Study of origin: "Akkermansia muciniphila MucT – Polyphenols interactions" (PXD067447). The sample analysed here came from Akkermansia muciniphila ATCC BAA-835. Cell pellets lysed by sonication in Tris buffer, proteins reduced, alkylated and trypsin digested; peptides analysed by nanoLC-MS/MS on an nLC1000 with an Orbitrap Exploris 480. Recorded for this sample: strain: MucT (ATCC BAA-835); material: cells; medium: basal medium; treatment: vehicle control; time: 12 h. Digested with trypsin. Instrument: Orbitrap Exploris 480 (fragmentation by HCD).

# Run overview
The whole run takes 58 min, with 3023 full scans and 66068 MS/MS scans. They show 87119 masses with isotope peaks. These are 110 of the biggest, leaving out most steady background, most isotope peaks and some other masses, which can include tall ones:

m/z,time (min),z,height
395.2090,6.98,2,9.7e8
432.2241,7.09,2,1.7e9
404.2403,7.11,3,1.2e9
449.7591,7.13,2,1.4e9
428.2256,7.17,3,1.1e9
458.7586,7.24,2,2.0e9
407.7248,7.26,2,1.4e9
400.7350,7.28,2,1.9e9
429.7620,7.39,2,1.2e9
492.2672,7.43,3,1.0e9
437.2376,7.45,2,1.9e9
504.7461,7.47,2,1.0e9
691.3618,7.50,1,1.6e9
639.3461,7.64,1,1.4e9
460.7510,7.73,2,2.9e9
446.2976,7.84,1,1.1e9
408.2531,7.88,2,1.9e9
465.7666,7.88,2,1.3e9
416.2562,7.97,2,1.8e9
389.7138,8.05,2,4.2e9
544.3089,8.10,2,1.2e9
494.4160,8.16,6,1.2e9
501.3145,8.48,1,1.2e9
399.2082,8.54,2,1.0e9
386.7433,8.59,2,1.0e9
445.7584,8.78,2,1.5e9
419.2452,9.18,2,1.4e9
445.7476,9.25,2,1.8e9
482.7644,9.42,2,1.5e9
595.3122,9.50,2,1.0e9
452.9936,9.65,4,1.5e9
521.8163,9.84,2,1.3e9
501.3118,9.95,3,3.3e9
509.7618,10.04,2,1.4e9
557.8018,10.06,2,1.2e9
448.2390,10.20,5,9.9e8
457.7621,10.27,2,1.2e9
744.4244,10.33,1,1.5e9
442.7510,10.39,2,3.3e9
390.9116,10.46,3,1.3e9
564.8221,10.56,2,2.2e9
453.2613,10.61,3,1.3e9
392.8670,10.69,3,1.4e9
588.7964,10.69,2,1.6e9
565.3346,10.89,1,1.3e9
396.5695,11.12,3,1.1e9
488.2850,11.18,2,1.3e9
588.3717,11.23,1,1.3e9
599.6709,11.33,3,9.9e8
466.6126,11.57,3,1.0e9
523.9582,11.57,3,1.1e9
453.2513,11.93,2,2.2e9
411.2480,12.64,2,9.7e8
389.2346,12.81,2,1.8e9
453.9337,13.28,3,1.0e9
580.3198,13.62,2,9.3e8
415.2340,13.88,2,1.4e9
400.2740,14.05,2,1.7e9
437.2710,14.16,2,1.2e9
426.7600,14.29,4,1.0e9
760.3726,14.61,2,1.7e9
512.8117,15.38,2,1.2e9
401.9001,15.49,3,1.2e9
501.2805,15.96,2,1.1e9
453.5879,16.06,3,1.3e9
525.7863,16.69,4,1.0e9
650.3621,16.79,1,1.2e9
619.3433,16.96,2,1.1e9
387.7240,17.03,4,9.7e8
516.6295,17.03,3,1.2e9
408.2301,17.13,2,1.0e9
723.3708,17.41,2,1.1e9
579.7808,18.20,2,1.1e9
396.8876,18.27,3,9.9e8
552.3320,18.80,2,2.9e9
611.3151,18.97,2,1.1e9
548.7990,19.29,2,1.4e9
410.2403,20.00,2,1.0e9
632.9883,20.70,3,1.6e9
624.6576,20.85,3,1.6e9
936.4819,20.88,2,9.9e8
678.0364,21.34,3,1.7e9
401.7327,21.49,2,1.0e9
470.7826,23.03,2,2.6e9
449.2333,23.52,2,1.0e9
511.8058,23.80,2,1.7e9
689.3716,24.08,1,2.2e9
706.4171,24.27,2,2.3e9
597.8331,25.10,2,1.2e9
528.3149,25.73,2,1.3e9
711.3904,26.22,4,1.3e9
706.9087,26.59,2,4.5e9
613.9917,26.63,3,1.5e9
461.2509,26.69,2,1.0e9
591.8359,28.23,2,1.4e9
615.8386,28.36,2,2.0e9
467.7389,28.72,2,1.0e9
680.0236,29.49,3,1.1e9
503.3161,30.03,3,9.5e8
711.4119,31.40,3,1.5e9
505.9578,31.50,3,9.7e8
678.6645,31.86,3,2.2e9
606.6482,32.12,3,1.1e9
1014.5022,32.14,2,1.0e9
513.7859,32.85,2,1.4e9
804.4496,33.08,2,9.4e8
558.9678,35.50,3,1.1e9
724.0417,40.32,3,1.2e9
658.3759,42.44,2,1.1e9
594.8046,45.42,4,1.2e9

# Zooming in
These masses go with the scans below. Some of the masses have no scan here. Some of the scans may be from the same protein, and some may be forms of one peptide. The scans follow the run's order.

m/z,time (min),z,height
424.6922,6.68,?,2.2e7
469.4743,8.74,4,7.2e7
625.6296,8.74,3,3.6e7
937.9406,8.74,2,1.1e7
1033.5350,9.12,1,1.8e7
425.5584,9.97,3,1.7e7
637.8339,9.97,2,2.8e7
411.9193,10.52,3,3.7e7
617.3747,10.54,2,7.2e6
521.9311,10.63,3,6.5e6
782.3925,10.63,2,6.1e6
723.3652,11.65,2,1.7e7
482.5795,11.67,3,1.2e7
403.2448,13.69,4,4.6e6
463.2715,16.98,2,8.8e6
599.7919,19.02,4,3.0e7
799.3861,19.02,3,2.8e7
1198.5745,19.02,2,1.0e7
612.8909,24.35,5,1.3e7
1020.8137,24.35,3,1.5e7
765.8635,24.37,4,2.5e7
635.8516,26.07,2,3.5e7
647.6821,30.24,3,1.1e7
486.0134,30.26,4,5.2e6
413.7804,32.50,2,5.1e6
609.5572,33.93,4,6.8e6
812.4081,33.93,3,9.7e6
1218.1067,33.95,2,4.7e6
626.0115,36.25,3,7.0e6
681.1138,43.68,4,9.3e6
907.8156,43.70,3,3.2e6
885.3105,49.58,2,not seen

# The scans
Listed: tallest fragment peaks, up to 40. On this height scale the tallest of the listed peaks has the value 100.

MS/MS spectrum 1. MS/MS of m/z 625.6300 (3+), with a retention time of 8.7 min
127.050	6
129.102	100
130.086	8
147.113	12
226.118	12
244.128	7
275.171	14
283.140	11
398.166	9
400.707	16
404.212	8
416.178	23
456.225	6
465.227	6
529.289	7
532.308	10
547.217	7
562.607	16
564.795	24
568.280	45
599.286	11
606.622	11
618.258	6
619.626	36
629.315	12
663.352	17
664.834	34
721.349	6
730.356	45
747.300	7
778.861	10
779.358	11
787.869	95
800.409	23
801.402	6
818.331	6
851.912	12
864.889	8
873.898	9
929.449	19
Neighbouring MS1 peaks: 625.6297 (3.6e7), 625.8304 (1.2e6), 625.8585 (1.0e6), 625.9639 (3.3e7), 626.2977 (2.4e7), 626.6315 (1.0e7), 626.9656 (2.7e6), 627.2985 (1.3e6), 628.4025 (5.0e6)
Fragment ions: y1 +K at 147.113, y3 +GA at 275.171, y4 +E at 404.212, y5 +K at 532.308, y6 +M at 663.352, y7 +H at 800.409, y7++ at 400.707, y8 +E at 929.449, y8++ at 465.227, y10++ +AK at 564.795, y11++ +E at 629.315, y12++ +A at 664.834, y13++ +M at 730.356, y14++ +D at 787.869, y15++ +K at 851.912, y15+++ at 568.280, y16+++ +D at 606.622, b4 at 416.178, b5 +M at 547.217, b6 +A at 618.258, b7 +E at 747.300, b8 +A at 818.331, b16++ at 864.889, y1-H2O at 129.102, y1-NH3 at 130.086, y8-H2O++ at 456.225, y13-H2O++ at 721.349, y14-H2O++ at 778.861, y14-NH3++ at 779.358, b3-H2O at 283.140, b4-H2O at 398.166, p-H2O+++ at 619.626, internal DK at 244.128
Proposed sequence: GDKDMAEAKEHMKEGAK [0.99]

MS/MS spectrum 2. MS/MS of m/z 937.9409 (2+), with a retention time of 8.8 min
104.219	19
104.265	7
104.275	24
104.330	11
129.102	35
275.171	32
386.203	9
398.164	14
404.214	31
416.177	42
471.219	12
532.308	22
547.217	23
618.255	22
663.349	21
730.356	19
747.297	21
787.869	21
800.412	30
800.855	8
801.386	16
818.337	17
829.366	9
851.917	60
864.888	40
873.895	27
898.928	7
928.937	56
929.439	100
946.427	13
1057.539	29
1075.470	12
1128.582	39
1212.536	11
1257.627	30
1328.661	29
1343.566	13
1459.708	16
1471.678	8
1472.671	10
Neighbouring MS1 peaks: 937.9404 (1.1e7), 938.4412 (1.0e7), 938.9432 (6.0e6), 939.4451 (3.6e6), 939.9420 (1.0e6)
Same neutral mass as scan 1, at another charge and at about the same time. Recurring here: that scan's y3, y4, y5, y6, y7, y13++, y14++ and y15++.
Fragment ions: y3 +GAK at 275.171, y4 +E at 404.214, y5 +K at 532.308, y6 +M at 663.349, y7 +H at 800.412, y9 +KE at 1057.539, y10 +A at 1128.582, y11 +E at 1257.627, y12 +A at 1328.661, y13 +M at 1459.708, y13++ at 730.356, y14++ +D at 787.869, y15++ +K at 851.917, b4 at 416.177, b5 +M at 547.217, b6 +A at 618.255, b7 +E at 747.297, b8 +A at 818.337, b9 +K at 946.427, b10 +E at 1075.470, b11 +H at 1212.536, b12 +M at 1343.566, b13 +K at 1471.678, b14++ +E at 800.855, b15++ +G at 829.366, b16++ +A at 864.888, y1-H2O at 129.102, y4-H2O at 386.203, b4-H2O at 398.164, p-H2O++ at 928.937, p-H2O++ iso1 at 929.439, b13 iso1 at 1472.671
Proposed sequence: GDKDMAEAKEHMKEGAK [0.99]

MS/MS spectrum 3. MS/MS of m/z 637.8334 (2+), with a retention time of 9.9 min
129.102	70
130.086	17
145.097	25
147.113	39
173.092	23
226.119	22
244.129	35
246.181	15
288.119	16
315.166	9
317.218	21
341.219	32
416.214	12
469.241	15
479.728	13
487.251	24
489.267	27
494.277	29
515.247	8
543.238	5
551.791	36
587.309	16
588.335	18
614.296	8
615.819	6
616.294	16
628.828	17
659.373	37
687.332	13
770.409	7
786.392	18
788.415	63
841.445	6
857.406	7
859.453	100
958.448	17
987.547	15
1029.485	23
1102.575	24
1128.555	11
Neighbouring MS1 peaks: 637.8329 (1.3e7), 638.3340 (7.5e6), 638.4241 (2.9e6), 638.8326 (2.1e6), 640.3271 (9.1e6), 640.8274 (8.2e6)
Fragment ions: y1 +K at 147.113, y2 +V at 246.181, y3 +A at 317.218, y5 +GD at 489.267, y6 +V at 588.335, y7 +A at 659.373, y8 +E at 788.415, y9 +A at 859.453, y10 +K at 987.547, y10++ at 494.277, y11 +D at 1102.575, y11++ at 551.791, y12++ +A at 587.309, b2 +TA at 173.092, b3 +D at 288.119, b4 +K at 416.214, b5 +A at 487.251, b6 +E at 616.294, b7 +A at 687.332, b8 +V at 786.392, b10 +GD at 958.448, b10++ at 479.728, b11 +A at 1029.485, b11++ at 515.247, b12 +V at 1128.555, y1-H2O at 129.102, y1-NH3 at 130.086, y8-H2O at 770.409, y9-H2O at 841.445, b5-H2O at 469.241, a2 at 145.097, p-H2O++ at 628.828, internal DK at 244.129, internal ADK at 315.166
Proposed sequence: TADKAEAVGDAVK [0.99]

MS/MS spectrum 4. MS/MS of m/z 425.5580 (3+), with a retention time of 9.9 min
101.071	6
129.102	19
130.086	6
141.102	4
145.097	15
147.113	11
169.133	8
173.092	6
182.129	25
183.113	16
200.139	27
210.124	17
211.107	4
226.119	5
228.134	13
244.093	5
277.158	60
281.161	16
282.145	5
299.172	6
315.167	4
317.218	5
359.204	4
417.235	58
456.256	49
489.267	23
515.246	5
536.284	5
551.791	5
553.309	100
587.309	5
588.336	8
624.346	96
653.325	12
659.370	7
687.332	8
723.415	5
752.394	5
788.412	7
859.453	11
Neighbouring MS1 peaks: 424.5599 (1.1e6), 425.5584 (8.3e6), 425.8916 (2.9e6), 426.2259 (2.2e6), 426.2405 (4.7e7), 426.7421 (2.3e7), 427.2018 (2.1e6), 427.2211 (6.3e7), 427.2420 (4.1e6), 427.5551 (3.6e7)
Same neutral mass as scan 3, in a different charge state and at about the same time. The peaks in common include scan 3's y3, y5, y6, y7, y8, y9, y11++ and y12++.
Fragment ions: y1 +K at 147.113, y3 +AV at 317.218, y5 +GD at 489.267, y6 +V at 588.336, y7 +A at 659.370, y8 +E at 788.412, y9 +A at 859.453, y11++ +DK at 551.791, y12++ +A at 587.309, b2 +TA at 173.092, b7 at 687.332, b11++ at 515.246, y1-H2O at 129.102, y1-NH3 at 130.086, a2 at 145.097
Proposed sequence: TADKAEAVGDAVK [0.99]
Apparently also in the isolation window: QVAPPSPR (2+), giving b2 at 228.134, b3 at 299.172, y3 at 359.204, y4 at 456.256, y5 at 553.309, y6 at 624.346, y7 at 723.415

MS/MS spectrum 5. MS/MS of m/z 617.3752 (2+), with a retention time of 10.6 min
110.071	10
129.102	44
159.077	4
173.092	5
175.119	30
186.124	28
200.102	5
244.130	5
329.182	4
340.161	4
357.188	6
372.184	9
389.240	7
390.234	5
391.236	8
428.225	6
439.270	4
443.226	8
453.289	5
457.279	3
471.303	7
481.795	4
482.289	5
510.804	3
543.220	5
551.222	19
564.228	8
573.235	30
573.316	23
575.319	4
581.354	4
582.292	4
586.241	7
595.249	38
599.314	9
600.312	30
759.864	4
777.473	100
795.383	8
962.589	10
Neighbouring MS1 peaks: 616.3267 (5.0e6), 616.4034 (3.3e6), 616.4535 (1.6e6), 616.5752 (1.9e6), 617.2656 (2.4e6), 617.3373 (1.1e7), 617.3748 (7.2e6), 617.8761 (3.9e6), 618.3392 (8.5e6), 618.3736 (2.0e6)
Fragment ions: y1 +R at 175.119, y4 +HAV at 482.289, y5 +V at 581.354, y7 +PV at 777.473, y7++ at 389.240, y8++ +K at 453.289, y9 +G at 962.589, y9++ at 481.795, b2 +TG at 159.077, b4 +LG at 329.182, b5 +K at 457.279, b5-H2O at 439.270, immonium H at 110.071
Proposed sequence: TGLGKPVVHAVR [0.99]

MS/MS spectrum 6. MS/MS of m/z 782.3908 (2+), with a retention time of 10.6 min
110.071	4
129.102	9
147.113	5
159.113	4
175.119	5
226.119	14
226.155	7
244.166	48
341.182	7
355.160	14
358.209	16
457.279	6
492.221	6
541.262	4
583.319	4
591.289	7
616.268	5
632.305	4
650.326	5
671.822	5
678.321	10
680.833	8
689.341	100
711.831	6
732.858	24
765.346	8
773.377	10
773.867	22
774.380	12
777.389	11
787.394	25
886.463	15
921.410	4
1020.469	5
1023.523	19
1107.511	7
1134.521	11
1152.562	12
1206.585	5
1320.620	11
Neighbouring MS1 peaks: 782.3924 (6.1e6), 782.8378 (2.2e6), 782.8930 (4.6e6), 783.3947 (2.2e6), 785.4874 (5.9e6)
Fragment ions: y1 +K at 147.113, y2 +P at 244.166, y3 +N at 358.209, y4 +V at 457.279, y7 +SNE at 787.394, y8 +V at 886.463, y9 +H at 1023.523, y10 +E at 1152.562, y12++ +PQ at 689.341, y13++ +S at 732.858, b5 at 541.262, b6 +H at 678.321, b7 +V at 777.389, b10 +SNE at 1107.511, b11 +V at 1206.585, b12 +N at 1320.620, y1-H2O at 129.102, y2-H2O at 226.155, y3-NH3 at 341.182, y11-NH3++ at 632.305, y12-NH3++ at 680.833, a2 at 159.113, a6 at 650.326, internal PQ at 226.119, internal PQE at 355.160, internal PQEH at 492.221, internal PQEHV at 591.289, immonium H at 110.071
Proposed sequence: VSPQEHVSNEVNPK [0.99]

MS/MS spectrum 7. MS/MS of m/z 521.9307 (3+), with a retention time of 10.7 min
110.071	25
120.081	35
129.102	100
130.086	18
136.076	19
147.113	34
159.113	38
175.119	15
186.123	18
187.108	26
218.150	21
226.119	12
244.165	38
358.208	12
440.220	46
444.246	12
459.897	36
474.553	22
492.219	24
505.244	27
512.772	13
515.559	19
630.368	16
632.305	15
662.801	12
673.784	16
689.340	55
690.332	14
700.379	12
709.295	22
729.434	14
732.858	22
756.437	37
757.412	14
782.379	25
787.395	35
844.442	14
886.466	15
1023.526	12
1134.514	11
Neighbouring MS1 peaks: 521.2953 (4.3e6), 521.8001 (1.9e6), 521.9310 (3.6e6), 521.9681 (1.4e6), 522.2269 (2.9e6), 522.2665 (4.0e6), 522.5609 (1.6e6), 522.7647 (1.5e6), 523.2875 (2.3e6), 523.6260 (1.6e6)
The same neutral mass as scan 6, at another charge and at about the same time. Recurring here: that scan's y1, y2, y3, y7, y8, y9, y12++ and y13++.
Fragment ions: y1 +K at 147.113, y2 +P at 244.165, y3 +N at 358.208, y7 at 787.395, y8 +V at 886.466, y9 +H at 1023.526, y12++ +PQE at 689.340, y12+++ at 459.897, y13++ +S at 732.858, b2 +VS at 187.108, y1-H2O at 129.102, y1-NH3 at 130.086, y11-NH3++ at 632.305, a2 at 159.113, internal PQEH at 492.219, immonium H at 110.071
Proposed sequence: VSPQEHVSNEVNPK [0.99]

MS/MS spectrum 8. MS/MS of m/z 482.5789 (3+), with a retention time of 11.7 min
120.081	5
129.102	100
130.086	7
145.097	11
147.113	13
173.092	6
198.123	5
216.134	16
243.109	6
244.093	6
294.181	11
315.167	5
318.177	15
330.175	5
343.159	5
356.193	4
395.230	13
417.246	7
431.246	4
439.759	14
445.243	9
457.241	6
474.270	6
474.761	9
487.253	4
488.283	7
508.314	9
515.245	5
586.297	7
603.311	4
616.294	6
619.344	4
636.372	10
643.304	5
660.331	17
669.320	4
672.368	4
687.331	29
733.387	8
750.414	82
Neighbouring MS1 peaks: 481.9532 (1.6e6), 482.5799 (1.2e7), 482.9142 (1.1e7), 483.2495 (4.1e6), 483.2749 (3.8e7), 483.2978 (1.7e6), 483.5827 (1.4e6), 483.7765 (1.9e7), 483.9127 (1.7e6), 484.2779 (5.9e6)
Against scan 3, the neutral mass is about 171.06 Da heavier. Shared peaks include that scan's b2, b5, b6, b7 and b11++. Moved by the same mass: that scan's y1 to 318.177 (y3 here), y2 to 417.246 (y4 here), y3 to 488.283 (y5 here), y5 to 660.331 (y7 here).
Fragment ions: y3 +KNG at 318.177, y4 +V at 417.246, y5 +A at 488.283, y6 +D at 603.311, y7 +G at 660.331, b2 +TA at 173.092, b5 +DKA at 487.253, b6 +E at 616.294, b7 +A at 687.331, b11++ at 515.245, y7-NH3 at 643.304, b7-H2O at 669.320, a2 at 145.097, internal GDA at 244.093, internal ADK at 315.167, internal AVGD at 343.159
Proposed sequence: TADKAEAVGDAVKNG [0.99]
Apparently also in the isolation window: SKNQLTFK (2+), giving y1 at 147.113, b2 at 216.134, y2 at 294.181, b3 at 330.175, y3 at 395.230, y4 at 508.314, y5 at 636.372, b6 at 672.368, y6 at 750.414

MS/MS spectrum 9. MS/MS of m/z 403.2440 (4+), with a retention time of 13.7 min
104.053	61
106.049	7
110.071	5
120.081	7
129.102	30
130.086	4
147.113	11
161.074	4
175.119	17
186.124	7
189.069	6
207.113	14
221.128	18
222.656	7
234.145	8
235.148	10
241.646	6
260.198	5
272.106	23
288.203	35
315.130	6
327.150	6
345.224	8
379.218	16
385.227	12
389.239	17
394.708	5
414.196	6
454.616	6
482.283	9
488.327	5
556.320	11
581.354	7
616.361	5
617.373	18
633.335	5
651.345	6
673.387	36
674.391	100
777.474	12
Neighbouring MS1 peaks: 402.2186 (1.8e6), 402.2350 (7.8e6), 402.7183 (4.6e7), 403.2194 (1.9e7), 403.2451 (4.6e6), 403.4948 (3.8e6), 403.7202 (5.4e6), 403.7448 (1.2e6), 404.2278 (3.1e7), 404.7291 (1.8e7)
Relative to scan 5, this peptide measures about 376.21 Da heavier. Recurring here: scan 5's y1, y4, y5, y7 and y7++.
Fragment ions: y1 +R at 175.119, y3 +AV at 345.224, y4 +H at 482.283, y4++ at 241.646, y5 +V at 581.354, y7 +PV at 777.474, y7++ at 389.239, y12++ at 617.373, y13+++ +K at 454.616, b11-NH3++ at 556.320, a2 at 221.128, immonium H at 110.071, immonium F at 120.081
Proposed sequence: TFKTGLGKPVVHAVR [0.99]

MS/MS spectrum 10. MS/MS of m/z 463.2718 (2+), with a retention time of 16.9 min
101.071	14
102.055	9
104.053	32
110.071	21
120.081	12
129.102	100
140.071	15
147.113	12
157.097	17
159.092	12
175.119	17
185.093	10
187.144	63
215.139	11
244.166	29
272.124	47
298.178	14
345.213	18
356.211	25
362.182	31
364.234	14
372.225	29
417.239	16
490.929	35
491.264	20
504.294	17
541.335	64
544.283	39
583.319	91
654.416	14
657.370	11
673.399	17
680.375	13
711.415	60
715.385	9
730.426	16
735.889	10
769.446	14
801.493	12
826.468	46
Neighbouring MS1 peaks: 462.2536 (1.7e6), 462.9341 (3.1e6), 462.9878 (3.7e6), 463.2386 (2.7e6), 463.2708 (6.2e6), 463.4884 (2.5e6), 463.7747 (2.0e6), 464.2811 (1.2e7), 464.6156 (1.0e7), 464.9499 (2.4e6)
Fragment ions: y1 +K at 147.113, y2 +P at 244.166, y3 +T at 345.213, y5 +PV at 541.335, y6 +I at 654.416, y7 +D at 769.446, y8 +G at 826.468, b2 +VG at 157.097, b3 +D at 272.124, a2 at 129.102, internal PVT at 298.178
Proposed sequence: VGDIPVTPK [0.99]

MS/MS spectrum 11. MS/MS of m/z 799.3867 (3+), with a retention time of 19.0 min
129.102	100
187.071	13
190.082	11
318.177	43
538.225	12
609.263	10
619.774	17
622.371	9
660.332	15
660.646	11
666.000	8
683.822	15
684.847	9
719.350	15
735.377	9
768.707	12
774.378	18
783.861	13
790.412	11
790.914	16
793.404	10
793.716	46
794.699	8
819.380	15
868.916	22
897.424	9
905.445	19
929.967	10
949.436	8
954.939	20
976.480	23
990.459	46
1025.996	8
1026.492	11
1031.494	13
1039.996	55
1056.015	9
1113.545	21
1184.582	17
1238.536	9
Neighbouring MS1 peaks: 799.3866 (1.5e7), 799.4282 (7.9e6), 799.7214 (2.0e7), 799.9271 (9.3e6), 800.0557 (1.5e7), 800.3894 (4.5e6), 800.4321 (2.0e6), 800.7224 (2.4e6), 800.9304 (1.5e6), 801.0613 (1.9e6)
Relative to scan 8, the neutral mass is about 950.42 Da heavier. Recurring here: scan 8's y3 and y7. Shifted by that mass, divided by the ion's charge: scan 8's b11++ to 990.459 (b20++ here).
Fragment ions: y2 +NG at 190.082, y3 +K at 318.177, y7 at 660.332, y19++ at 929.967, y21++ +DH at 1056.015, b2 +DA at 187.071, b5 +VDH at 538.225, b6 +A at 609.263, b12 at 1238.536, b12++ at 619.774, b13++ +K at 683.822, b15++ +AE at 783.861, b16++ +A at 819.380, b17++ +V at 868.916, b18++ +G at 897.424, b19++ +D at 954.939, b20++ +A at 990.459, b21++ +V at 1039.996, p-NH3+++ at 793.716
Proposed sequence: DAVDHAADRTADKAEAVGDAVKNG [0.99]
Apparently also in the isolation window: KTAIAHAWLTEGSGR (2+), giving b6 at 622.371, y8 at 905.445, y9 at 976.480, y10 at 1113.545, y11 at 1184.582

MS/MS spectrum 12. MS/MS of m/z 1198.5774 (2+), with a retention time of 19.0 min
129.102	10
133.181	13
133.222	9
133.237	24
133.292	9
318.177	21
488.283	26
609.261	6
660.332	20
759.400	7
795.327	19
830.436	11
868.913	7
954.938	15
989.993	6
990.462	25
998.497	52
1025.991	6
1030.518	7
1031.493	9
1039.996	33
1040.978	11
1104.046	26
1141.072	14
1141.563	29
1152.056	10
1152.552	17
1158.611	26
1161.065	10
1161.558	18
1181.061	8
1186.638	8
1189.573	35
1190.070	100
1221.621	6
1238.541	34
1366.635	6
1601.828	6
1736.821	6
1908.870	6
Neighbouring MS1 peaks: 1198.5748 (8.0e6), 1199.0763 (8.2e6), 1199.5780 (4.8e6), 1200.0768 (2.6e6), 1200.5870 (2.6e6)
The same neutral mass as scan 11, in a different charge state and at about the same time. The peaks in common include that scan's b6, b12, b17++, b19++, b20++, b21++, y3 and y7.
Fragment ions: y3 +KNG at 318.177, y5 +AV at 488.283, y7 +GD at 660.332, y8 +V at 759.400, y9 +A at 830.436, y11 +AE at 1030.518, y12 +K at 1158.611, y16 at 1601.828, y20++ at 998.497, y23++ +AVD at 1141.072, b6 at 609.261, b8 +AD at 795.327, b12 at 1238.541, b13 +K at 1366.635, b17 at 1736.821, b17++ at 868.913, b19 +GD at 1908.870, b19++ at 954.938, b20++ +A at 990.462, b21++ +V at 1039.996, b22++ +K at 1104.046, b23++ +N at 1161.065, b23-H2O++ at 1152.056, b23-NH3++ at 1152.552, p-H2O++ at 1189.573, p-NH3++ at 1190.070, y23++ iso1 at 1141.563, b23++ iso1 at 1161.558
Proposed sequence: DAVDHAADRTADKAEAVGDAVKNG [0.99]

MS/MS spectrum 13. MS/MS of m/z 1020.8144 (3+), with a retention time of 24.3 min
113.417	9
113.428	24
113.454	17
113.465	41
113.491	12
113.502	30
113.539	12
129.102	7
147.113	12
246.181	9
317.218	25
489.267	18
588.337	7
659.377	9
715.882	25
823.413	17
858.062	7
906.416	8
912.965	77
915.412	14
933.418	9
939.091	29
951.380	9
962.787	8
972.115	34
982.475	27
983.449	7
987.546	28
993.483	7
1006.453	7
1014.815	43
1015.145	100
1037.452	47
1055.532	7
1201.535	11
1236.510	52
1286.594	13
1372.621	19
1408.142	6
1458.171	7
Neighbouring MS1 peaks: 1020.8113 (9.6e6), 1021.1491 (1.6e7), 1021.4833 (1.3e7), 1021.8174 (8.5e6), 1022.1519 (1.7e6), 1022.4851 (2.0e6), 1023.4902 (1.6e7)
Against scan 3, the neutral mass is about 1785.77 Da heavier. The peaks in common include scan 3's y1, y2, y3, y5, y6, y7 and y10. Moved by the same mass, divided by the ion's charge: scan 3's b10++ to 1372.621 (b26++ here), b11++ to 1408.142 (b27++ here).
Fragment ions: y1 +K at 147.113, y2 +V at 246.181, y3 +A at 317.218, y5 +GD at 489.267, y6 +V at 588.337, y7 +A at 659.377, y10 +KAE at 987.546, y14++ at 715.882, y18++ at 912.965, y21++ +AVD at 1055.532, y28+++ at 982.475, b8 at 951.380, b11 +AVD at 1236.510, b19++ at 1037.452, b22++ +KAE at 1201.535, b24++ +AV at 1286.594, b26++ +GD at 1372.621, b27++ +A at 1408.142, y1-H2O at 129.102, p-H2O+++ at 1014.815, p-NH3+++ at 1015.145
Proposed sequence: DAYQDSRDAVDHAADRTADKAEAVGDAVK [0.90]

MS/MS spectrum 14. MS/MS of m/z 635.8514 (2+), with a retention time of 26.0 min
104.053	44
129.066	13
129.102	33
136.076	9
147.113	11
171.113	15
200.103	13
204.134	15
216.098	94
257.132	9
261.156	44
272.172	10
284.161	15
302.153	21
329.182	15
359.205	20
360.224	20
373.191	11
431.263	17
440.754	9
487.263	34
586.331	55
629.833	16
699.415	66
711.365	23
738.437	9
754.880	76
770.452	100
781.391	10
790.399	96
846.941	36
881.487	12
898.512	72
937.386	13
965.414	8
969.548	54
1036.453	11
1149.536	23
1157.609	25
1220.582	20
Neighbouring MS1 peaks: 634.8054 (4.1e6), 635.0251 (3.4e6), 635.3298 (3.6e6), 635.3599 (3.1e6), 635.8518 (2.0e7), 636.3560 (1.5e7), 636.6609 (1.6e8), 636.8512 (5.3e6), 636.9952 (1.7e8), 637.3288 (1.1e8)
Fragment ions: y2 +PR at 272.172, y3 +S at 359.205, y4 +Q at 487.263, y5 +V at 586.331, y6 +L at 699.415, y7 +A at 770.452, y8 +Q at 898.512, y9 +A at 969.548, y11 +GM at 1157.609, b2 +IG at 171.113, b3 +M at 302.153, b4 +A at 373.191, y8-NH3 at 881.487, y8-H2O++ at 440.754, internal AQ at 200.103, immonium M at 104.053
Proposed sequence: IGMAQALVQSPR [0.99]
Apparently also in the isolation window: TNIASYSCRPGDVIAVGGK (3+), giving y1 at 147.113, y2 at 204.134, b2 at 216.098, y3 at 261.156, b3 at 329.182, y4 at 360.224, y5 at 431.263

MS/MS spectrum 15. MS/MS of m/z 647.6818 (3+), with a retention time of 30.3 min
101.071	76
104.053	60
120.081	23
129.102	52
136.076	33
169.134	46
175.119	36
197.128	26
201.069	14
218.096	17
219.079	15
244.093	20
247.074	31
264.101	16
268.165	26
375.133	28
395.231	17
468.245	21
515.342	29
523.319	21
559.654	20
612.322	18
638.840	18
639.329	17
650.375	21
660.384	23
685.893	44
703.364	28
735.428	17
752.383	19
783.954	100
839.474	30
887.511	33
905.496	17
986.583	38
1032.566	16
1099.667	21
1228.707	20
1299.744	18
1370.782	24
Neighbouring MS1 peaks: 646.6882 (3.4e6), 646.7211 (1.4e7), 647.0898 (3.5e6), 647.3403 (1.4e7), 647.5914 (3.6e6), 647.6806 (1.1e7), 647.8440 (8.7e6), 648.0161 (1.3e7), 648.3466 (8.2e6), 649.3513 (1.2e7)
Fragment ions: y3 +TFK at 395.231, y4 +K at 523.319, y5 +H at 660.384, y7 +NL at 887.511, y8 +V at 986.583, y9 +I at 1099.667, y10 +E at 1228.707, y11 +A at 1299.744, y11++ at 650.375, y12 +A at 1370.782, y12++ at 685.893, y13++ +V at 735.428, y14++ +P at 783.954, y16++ +DQ at 905.496, b2 +MD at 247.074, b3 +Q at 375.133, y1-H2O at 129.102, y15-NH3++ at 839.474, a2 at 219.079, internal PV-CO at 169.134, internal PV at 197.128, internal DQ at 244.093, internal PVA at 268.165, internal PVAAE at 468.245, immonium Q at 101.071, immonium M at 104.053, immonium F at 120.081
Proposed sequence: MDQPVAAEIVNLHKTFK [0.99]

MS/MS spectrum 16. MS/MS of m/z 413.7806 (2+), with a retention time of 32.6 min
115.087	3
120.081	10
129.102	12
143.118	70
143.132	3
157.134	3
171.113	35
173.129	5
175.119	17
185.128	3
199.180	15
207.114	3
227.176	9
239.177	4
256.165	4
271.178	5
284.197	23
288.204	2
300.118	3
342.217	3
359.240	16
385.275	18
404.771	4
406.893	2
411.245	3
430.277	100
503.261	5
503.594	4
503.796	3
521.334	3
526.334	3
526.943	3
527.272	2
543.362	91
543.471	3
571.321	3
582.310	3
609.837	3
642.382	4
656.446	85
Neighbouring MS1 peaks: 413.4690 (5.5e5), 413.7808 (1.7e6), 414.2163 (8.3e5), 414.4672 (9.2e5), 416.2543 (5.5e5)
Fragment ions: y1 +R at 175.119, y2 +L at 288.204, y3 +A at 359.240, y4 +A at 430.277, y5 +L at 543.362, y6 +L at 656.446, b2 +GI at 171.113, b3 +L at 284.197, y2-NH3 at 271.178, y3-NH3 at 342.217, y5-NH3 at 526.334, a2 at 143.118, p-H2O++ at 404.771, internal LA-CO at 157.134, internal LA at 185.128, internal IL-CO at 199.180, internal IL at 227.176, internal LAA at 256.165
Proposed sequence: GILLAALR [0.99]

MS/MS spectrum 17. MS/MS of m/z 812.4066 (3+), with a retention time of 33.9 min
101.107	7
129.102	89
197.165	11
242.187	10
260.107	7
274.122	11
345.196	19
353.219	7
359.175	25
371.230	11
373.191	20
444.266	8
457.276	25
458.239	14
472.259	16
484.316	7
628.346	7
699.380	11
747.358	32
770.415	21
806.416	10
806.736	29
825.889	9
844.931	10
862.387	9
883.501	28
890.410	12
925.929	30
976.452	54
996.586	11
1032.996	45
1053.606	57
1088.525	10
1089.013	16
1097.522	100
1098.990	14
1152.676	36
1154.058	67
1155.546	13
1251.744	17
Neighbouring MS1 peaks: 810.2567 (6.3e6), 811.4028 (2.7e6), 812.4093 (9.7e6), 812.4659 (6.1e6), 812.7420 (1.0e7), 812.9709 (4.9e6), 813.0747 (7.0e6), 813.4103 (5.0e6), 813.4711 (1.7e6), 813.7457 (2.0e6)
Fragment ions: y7 at 747.358, y8 +D at 862.387, y14++ at 825.889, y15++ +E at 890.410, y16++ +A at 925.929, y17++ +T at 976.452, y18++ +L at 1032.996, y19++ +E at 1097.522, y20++ +L at 1154.058, b2 +KL at 242.187, b3 +E at 371.230, b4 +L at 484.316, b14++ at 844.931, y19-NH3++ at 1089.013, b3-H2O at 353.219, a1 at 101.107, p-NH3+++ at 806.736, internal MQ at 260.107
Proposed sequence: KLELTAEQERDFLDAMQAGNR [0.90]
Apparently also in the isolation window: ICGVVVGIIANQPNVK (2+), giving b3 at 274.122, b4 at 373.191, y4 at 457.276, b5 at 472.259, b7 at 628.346, y6 at 699.380, y7 at 770.415, y8 at 883.501, y9 at 996.586, y10 at 1053.606, y11 at 1152.676, y12 at 1251.744

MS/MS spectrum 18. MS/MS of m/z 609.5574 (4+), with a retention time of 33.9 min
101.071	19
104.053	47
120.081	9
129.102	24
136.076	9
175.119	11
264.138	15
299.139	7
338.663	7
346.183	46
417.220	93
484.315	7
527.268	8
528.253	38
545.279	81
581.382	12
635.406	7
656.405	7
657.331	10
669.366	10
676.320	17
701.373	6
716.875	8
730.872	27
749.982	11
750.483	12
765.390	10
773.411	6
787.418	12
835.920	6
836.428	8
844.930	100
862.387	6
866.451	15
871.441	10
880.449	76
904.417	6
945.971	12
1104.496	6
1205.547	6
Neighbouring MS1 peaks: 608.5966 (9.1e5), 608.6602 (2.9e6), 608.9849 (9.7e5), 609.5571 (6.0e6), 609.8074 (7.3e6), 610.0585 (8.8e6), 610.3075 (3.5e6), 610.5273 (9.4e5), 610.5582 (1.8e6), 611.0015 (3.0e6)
Same neutral mass as scan 17, at another charge and at about the same time. Recurring here: scan 17's b4, b14++ and y8.
Fragment ions: y1 +R at 175.119, y3 +GN at 346.183, y4 +A at 417.220, y5 +Q at 545.279, y6 +M at 676.320, y6++ at 338.663, y8 +DA at 862.387, b4 at 484.315, b6 +TA at 656.405, b12++ at 730.872, b13++ +L at 787.418, b14++ +D at 844.930, b15++ +A at 880.449, b16++ +M at 945.971, y5-NH3 at 528.253, b14-H2O++ at 835.920, b15-H2O++ at 871.441, immonium Q at 101.071, immonium M at 104.053, immonium F at 120.081, b14-H2O++ iso1 at 836.428
Proposed sequence: KLELTAEQERDFLDAMQAGNR [0.99]

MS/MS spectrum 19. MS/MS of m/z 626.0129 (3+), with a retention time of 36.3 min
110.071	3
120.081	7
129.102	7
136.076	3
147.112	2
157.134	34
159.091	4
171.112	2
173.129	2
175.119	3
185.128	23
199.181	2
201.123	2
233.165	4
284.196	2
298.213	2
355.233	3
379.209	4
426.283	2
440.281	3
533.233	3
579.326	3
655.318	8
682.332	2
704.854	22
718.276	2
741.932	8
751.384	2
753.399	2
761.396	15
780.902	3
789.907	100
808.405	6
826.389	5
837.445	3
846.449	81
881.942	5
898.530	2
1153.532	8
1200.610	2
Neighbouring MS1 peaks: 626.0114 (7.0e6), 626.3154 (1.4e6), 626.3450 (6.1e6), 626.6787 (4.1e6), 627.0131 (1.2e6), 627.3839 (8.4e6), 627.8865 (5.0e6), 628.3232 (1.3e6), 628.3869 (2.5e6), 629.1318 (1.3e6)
Fragment ions: y1 +R at 175.119, y3 +FG at 379.209, y5 +SI at 579.326, y6 +C at 682.332, y8 +GS at 826.389, y11 +PTE at 1153.532, y12++ +R at 655.318, y13++ +V at 704.854, y14++ +L at 761.396, y15++ +G at 789.907, y16++ +L at 846.449, b2 +AL at 185.128, b3 +L at 298.213, b4 +G at 355.233, y15-H2O++ at 780.902, y16-H2O++ at 837.445, a2 at 157.134, internal LG at 171.112, internal SI-CO at 173.129, internal SI at 201.123, internal LLG at 284.196, internal GLVR at 426.283, immonium F at 120.081
Proposed sequence: ALLGLVRPTEGSCSIFGR [0.99]

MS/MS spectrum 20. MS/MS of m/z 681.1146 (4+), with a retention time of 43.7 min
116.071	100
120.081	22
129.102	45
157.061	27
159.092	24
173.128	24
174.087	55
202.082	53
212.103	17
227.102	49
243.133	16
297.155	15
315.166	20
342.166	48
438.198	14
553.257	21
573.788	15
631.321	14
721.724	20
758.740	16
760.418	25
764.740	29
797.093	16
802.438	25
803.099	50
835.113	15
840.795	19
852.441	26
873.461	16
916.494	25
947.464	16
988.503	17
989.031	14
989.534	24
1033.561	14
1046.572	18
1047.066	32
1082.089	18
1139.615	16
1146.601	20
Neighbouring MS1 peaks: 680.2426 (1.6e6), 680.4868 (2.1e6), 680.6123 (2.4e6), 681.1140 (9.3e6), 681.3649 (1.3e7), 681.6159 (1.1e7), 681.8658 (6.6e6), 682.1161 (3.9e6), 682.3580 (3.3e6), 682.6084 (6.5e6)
Fragment ions: y1 +P at 116.071, y3 +PE at 342.166, y5 +PN at 553.257, y8 +EKH at 947.464, y10++ +WK at 631.321, y14++ at 852.441, y15++ +K at 916.494, y17++ +FL at 1046.572, y19++ +SV at 1139.615, y20+++ +E at 803.099, y21+++ +L at 840.795, b2 +NS at 202.082, b3 +L at 315.166, y2-H2O at 227.102, y4-H2O at 438.198, b3-H2O at 297.155, a2 at 174.087, internal PN at 212.103, internal LE at 243.133, immonium F at 120.081, immonium W at 159.092, y17++ iso1 at 1047.066
Proposed sequence: NSLESVFLKSLLEWKEKHPNPEP [0.99]

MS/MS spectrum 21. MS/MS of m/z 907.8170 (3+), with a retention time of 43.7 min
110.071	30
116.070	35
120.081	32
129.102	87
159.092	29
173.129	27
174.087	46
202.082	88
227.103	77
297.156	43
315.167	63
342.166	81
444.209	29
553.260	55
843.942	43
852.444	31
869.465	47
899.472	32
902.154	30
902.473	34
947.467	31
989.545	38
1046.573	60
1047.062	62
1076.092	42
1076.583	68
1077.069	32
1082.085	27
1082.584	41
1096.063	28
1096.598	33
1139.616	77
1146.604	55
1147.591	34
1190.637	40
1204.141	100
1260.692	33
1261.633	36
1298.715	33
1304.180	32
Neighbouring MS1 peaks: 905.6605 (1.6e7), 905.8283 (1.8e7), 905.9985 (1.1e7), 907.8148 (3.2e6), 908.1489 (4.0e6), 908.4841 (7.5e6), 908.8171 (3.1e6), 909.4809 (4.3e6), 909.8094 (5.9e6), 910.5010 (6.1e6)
Same neutral mass as scan 20, at another charge and at about the same time. Shared peaks include scan 20's b3, y1, y3, y5, y8, y14++, y17++ and y19++.
Fragment ions: y1 +P at 116.070, y3 +PE at 342.166, y5 +PN at 553.260, y8 +EKH at 947.467, y10 +WK at 1261.633, y14++ at 852.444, y17++ +FLK at 1046.573, y19++ +SV at 1139.616, y20++ +E at 1204.141, y21++ +L at 1260.692, y22++ +S at 1304.180, b2 +NS at 202.082, b3 +L at 315.167, b4 +E at 444.209, b20++ at 1190.637, y2-H2O at 227.103, y14-NH3++ at 843.942, b3-H2O at 297.156, b18-H2O++ at 1076.092, b18-NH3++ at 1076.583, a2 at 174.087, p-NH3+++ at 902.154, immonium H at 110.071, immonium F at 120.081, immonium W at 159.092
Proposed sequence: NSLESVFLKSLLEWKEKHPNPEP [0.99]

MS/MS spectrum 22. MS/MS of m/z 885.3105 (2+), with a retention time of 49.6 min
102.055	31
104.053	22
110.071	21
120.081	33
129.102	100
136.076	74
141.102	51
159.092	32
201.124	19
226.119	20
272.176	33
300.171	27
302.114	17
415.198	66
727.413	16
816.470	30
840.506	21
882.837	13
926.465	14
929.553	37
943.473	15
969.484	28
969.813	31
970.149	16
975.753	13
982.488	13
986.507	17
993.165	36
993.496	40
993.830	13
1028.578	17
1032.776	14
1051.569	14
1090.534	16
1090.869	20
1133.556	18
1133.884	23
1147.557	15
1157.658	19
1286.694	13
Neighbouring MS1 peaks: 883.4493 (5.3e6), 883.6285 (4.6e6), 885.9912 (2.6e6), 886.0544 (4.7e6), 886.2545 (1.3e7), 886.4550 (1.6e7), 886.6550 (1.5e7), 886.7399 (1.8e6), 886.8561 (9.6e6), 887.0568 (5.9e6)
Fragment ions: no assignments
Proposed sequence: none found

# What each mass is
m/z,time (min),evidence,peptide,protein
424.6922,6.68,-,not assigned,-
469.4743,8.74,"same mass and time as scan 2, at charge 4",GDKDMAEAKEHMKEGAK,Late embryogenesis abundant protein (B2UQI0)
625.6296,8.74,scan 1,GDKDMAEAKEHMKEGAK,Late embryogenesis abundant protein (B2UQI0)
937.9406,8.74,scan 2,GDKDMAEAKEHMKEGAK,Late embryogenesis abundant protein (B2UQI0)
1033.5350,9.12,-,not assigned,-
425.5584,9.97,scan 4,TADKAEAVGDAVK,Late embryogenesis abundant protein (B2UQI0)
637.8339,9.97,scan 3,TADKAEAVGDAVK,Late embryogenesis abundant protein (B2UQI0)
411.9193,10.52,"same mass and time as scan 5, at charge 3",TGLGKPVVHAVR,ABC transporter related (B2UMM2)
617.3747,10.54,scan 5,TGLGKPVVHAVR,ABC transporter related (B2UMM2)
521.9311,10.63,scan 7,VSPQEHVSNEVNPK,Fmu (Sun) domain protein (B2ULP9)
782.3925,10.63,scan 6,VSPQEHVSNEVNPK,Fmu (Sun) domain protein (B2ULP9)
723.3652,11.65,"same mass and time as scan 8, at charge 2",TADKAEAVGDAVKNG,Late embryogenesis abundant protein (B2UQI0)
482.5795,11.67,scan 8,TADKAEAVGDAVKNG,Late embryogenesis abundant protein (B2UQI0)
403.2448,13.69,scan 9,TFKTGLGKPVVHAVR,ABC transporter related (B2UMM2)
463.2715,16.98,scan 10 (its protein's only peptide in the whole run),VGDIPVTPK,"Cobalt ABC transporter, ATPase subunit (B2URD8) (rests on one peptide)"
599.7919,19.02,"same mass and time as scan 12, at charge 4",DAVDHAADRTADKAEAVGDAVKNG,Late embryogenesis abundant protein (B2UQI0)
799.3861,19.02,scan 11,DAVDHAADRTADKAEAVGDAVKNG,Late embryogenesis abundant protein (B2UQI0)
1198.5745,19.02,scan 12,DAVDHAADRTADKAEAVGDAVKNG,Late embryogenesis abundant protein (B2UQI0)
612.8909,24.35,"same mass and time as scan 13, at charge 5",DAYQDSRDAVDHAADRTADKAEAVGDAVK,Late embryogenesis abundant protein (B2UQI0)
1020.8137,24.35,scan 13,DAYQDSRDAVDHAADRTADKAEAVGDAVK,Late embryogenesis abundant protein (B2UQI0)
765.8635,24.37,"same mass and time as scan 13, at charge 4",DAYQDSRDAVDHAADRTADKAEAVGDAVK,Late embryogenesis abundant protein (B2UQI0)
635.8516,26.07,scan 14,IGMAQALVQSPR,ABC transporter related (B2UMM2)
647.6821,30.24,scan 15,MDQPVAAEIVNLHKTFK,ABC transporter related (B2UMM2)
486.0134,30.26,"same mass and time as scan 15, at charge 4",MDQPVAAEIVNLHKTFK,ABC transporter related (B2UMM2)
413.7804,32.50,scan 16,GILLAALR,Fmu (Sun) domain protein (B2ULP9)
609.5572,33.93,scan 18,KLELTAEQERDFLDAMQAGNR,Fmu (Sun) domain protein (B2ULP9)
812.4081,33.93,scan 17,KLELTAEQERDFLDAMQAGNR,Fmu (Sun) domain protein (B2ULP9)
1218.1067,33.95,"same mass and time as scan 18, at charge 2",KLELTAEQERDFLDAMQAGNR,Fmu (Sun) domain protein (B2ULP9)
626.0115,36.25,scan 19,ALLGLVRPTEGSCSIFGR,ABC transporter related (B2UMM2)
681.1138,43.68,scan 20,NSLESVFLKSLLEWKEKHPNPEP,ABC transporter related (B2UMM2)
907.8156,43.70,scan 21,NSLESVFLKSLLEWKEKHPNPEP,ABC transporter related (B2UMM2)
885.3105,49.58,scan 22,not assigned,-

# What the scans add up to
- Scans 1, 2, 3, 4, 8, 11, 12 and 13: 5 peptides of Late embryogenesis abundant protein (Amuc_0882, B2UQI0). These scans cover residues 33-49 and 79-109 of its 109 residues.
- Scans 5, 9, 14, 15, 19, 20 and 21: 6 peptides of ABC transporter related (Amuc_1760, B2UMM2). These scans cover residues 1-29, 57-74, 150-161 and 270-292 of its 292 residues.
- Scans 6, 7, 16, 17 and 18: 3 peptides of Fmu (Sun) domain protein (Amuc_0098, B2ULP9). These scans cover residues 12-32, 130-143 and 217-224 of its 322 residues.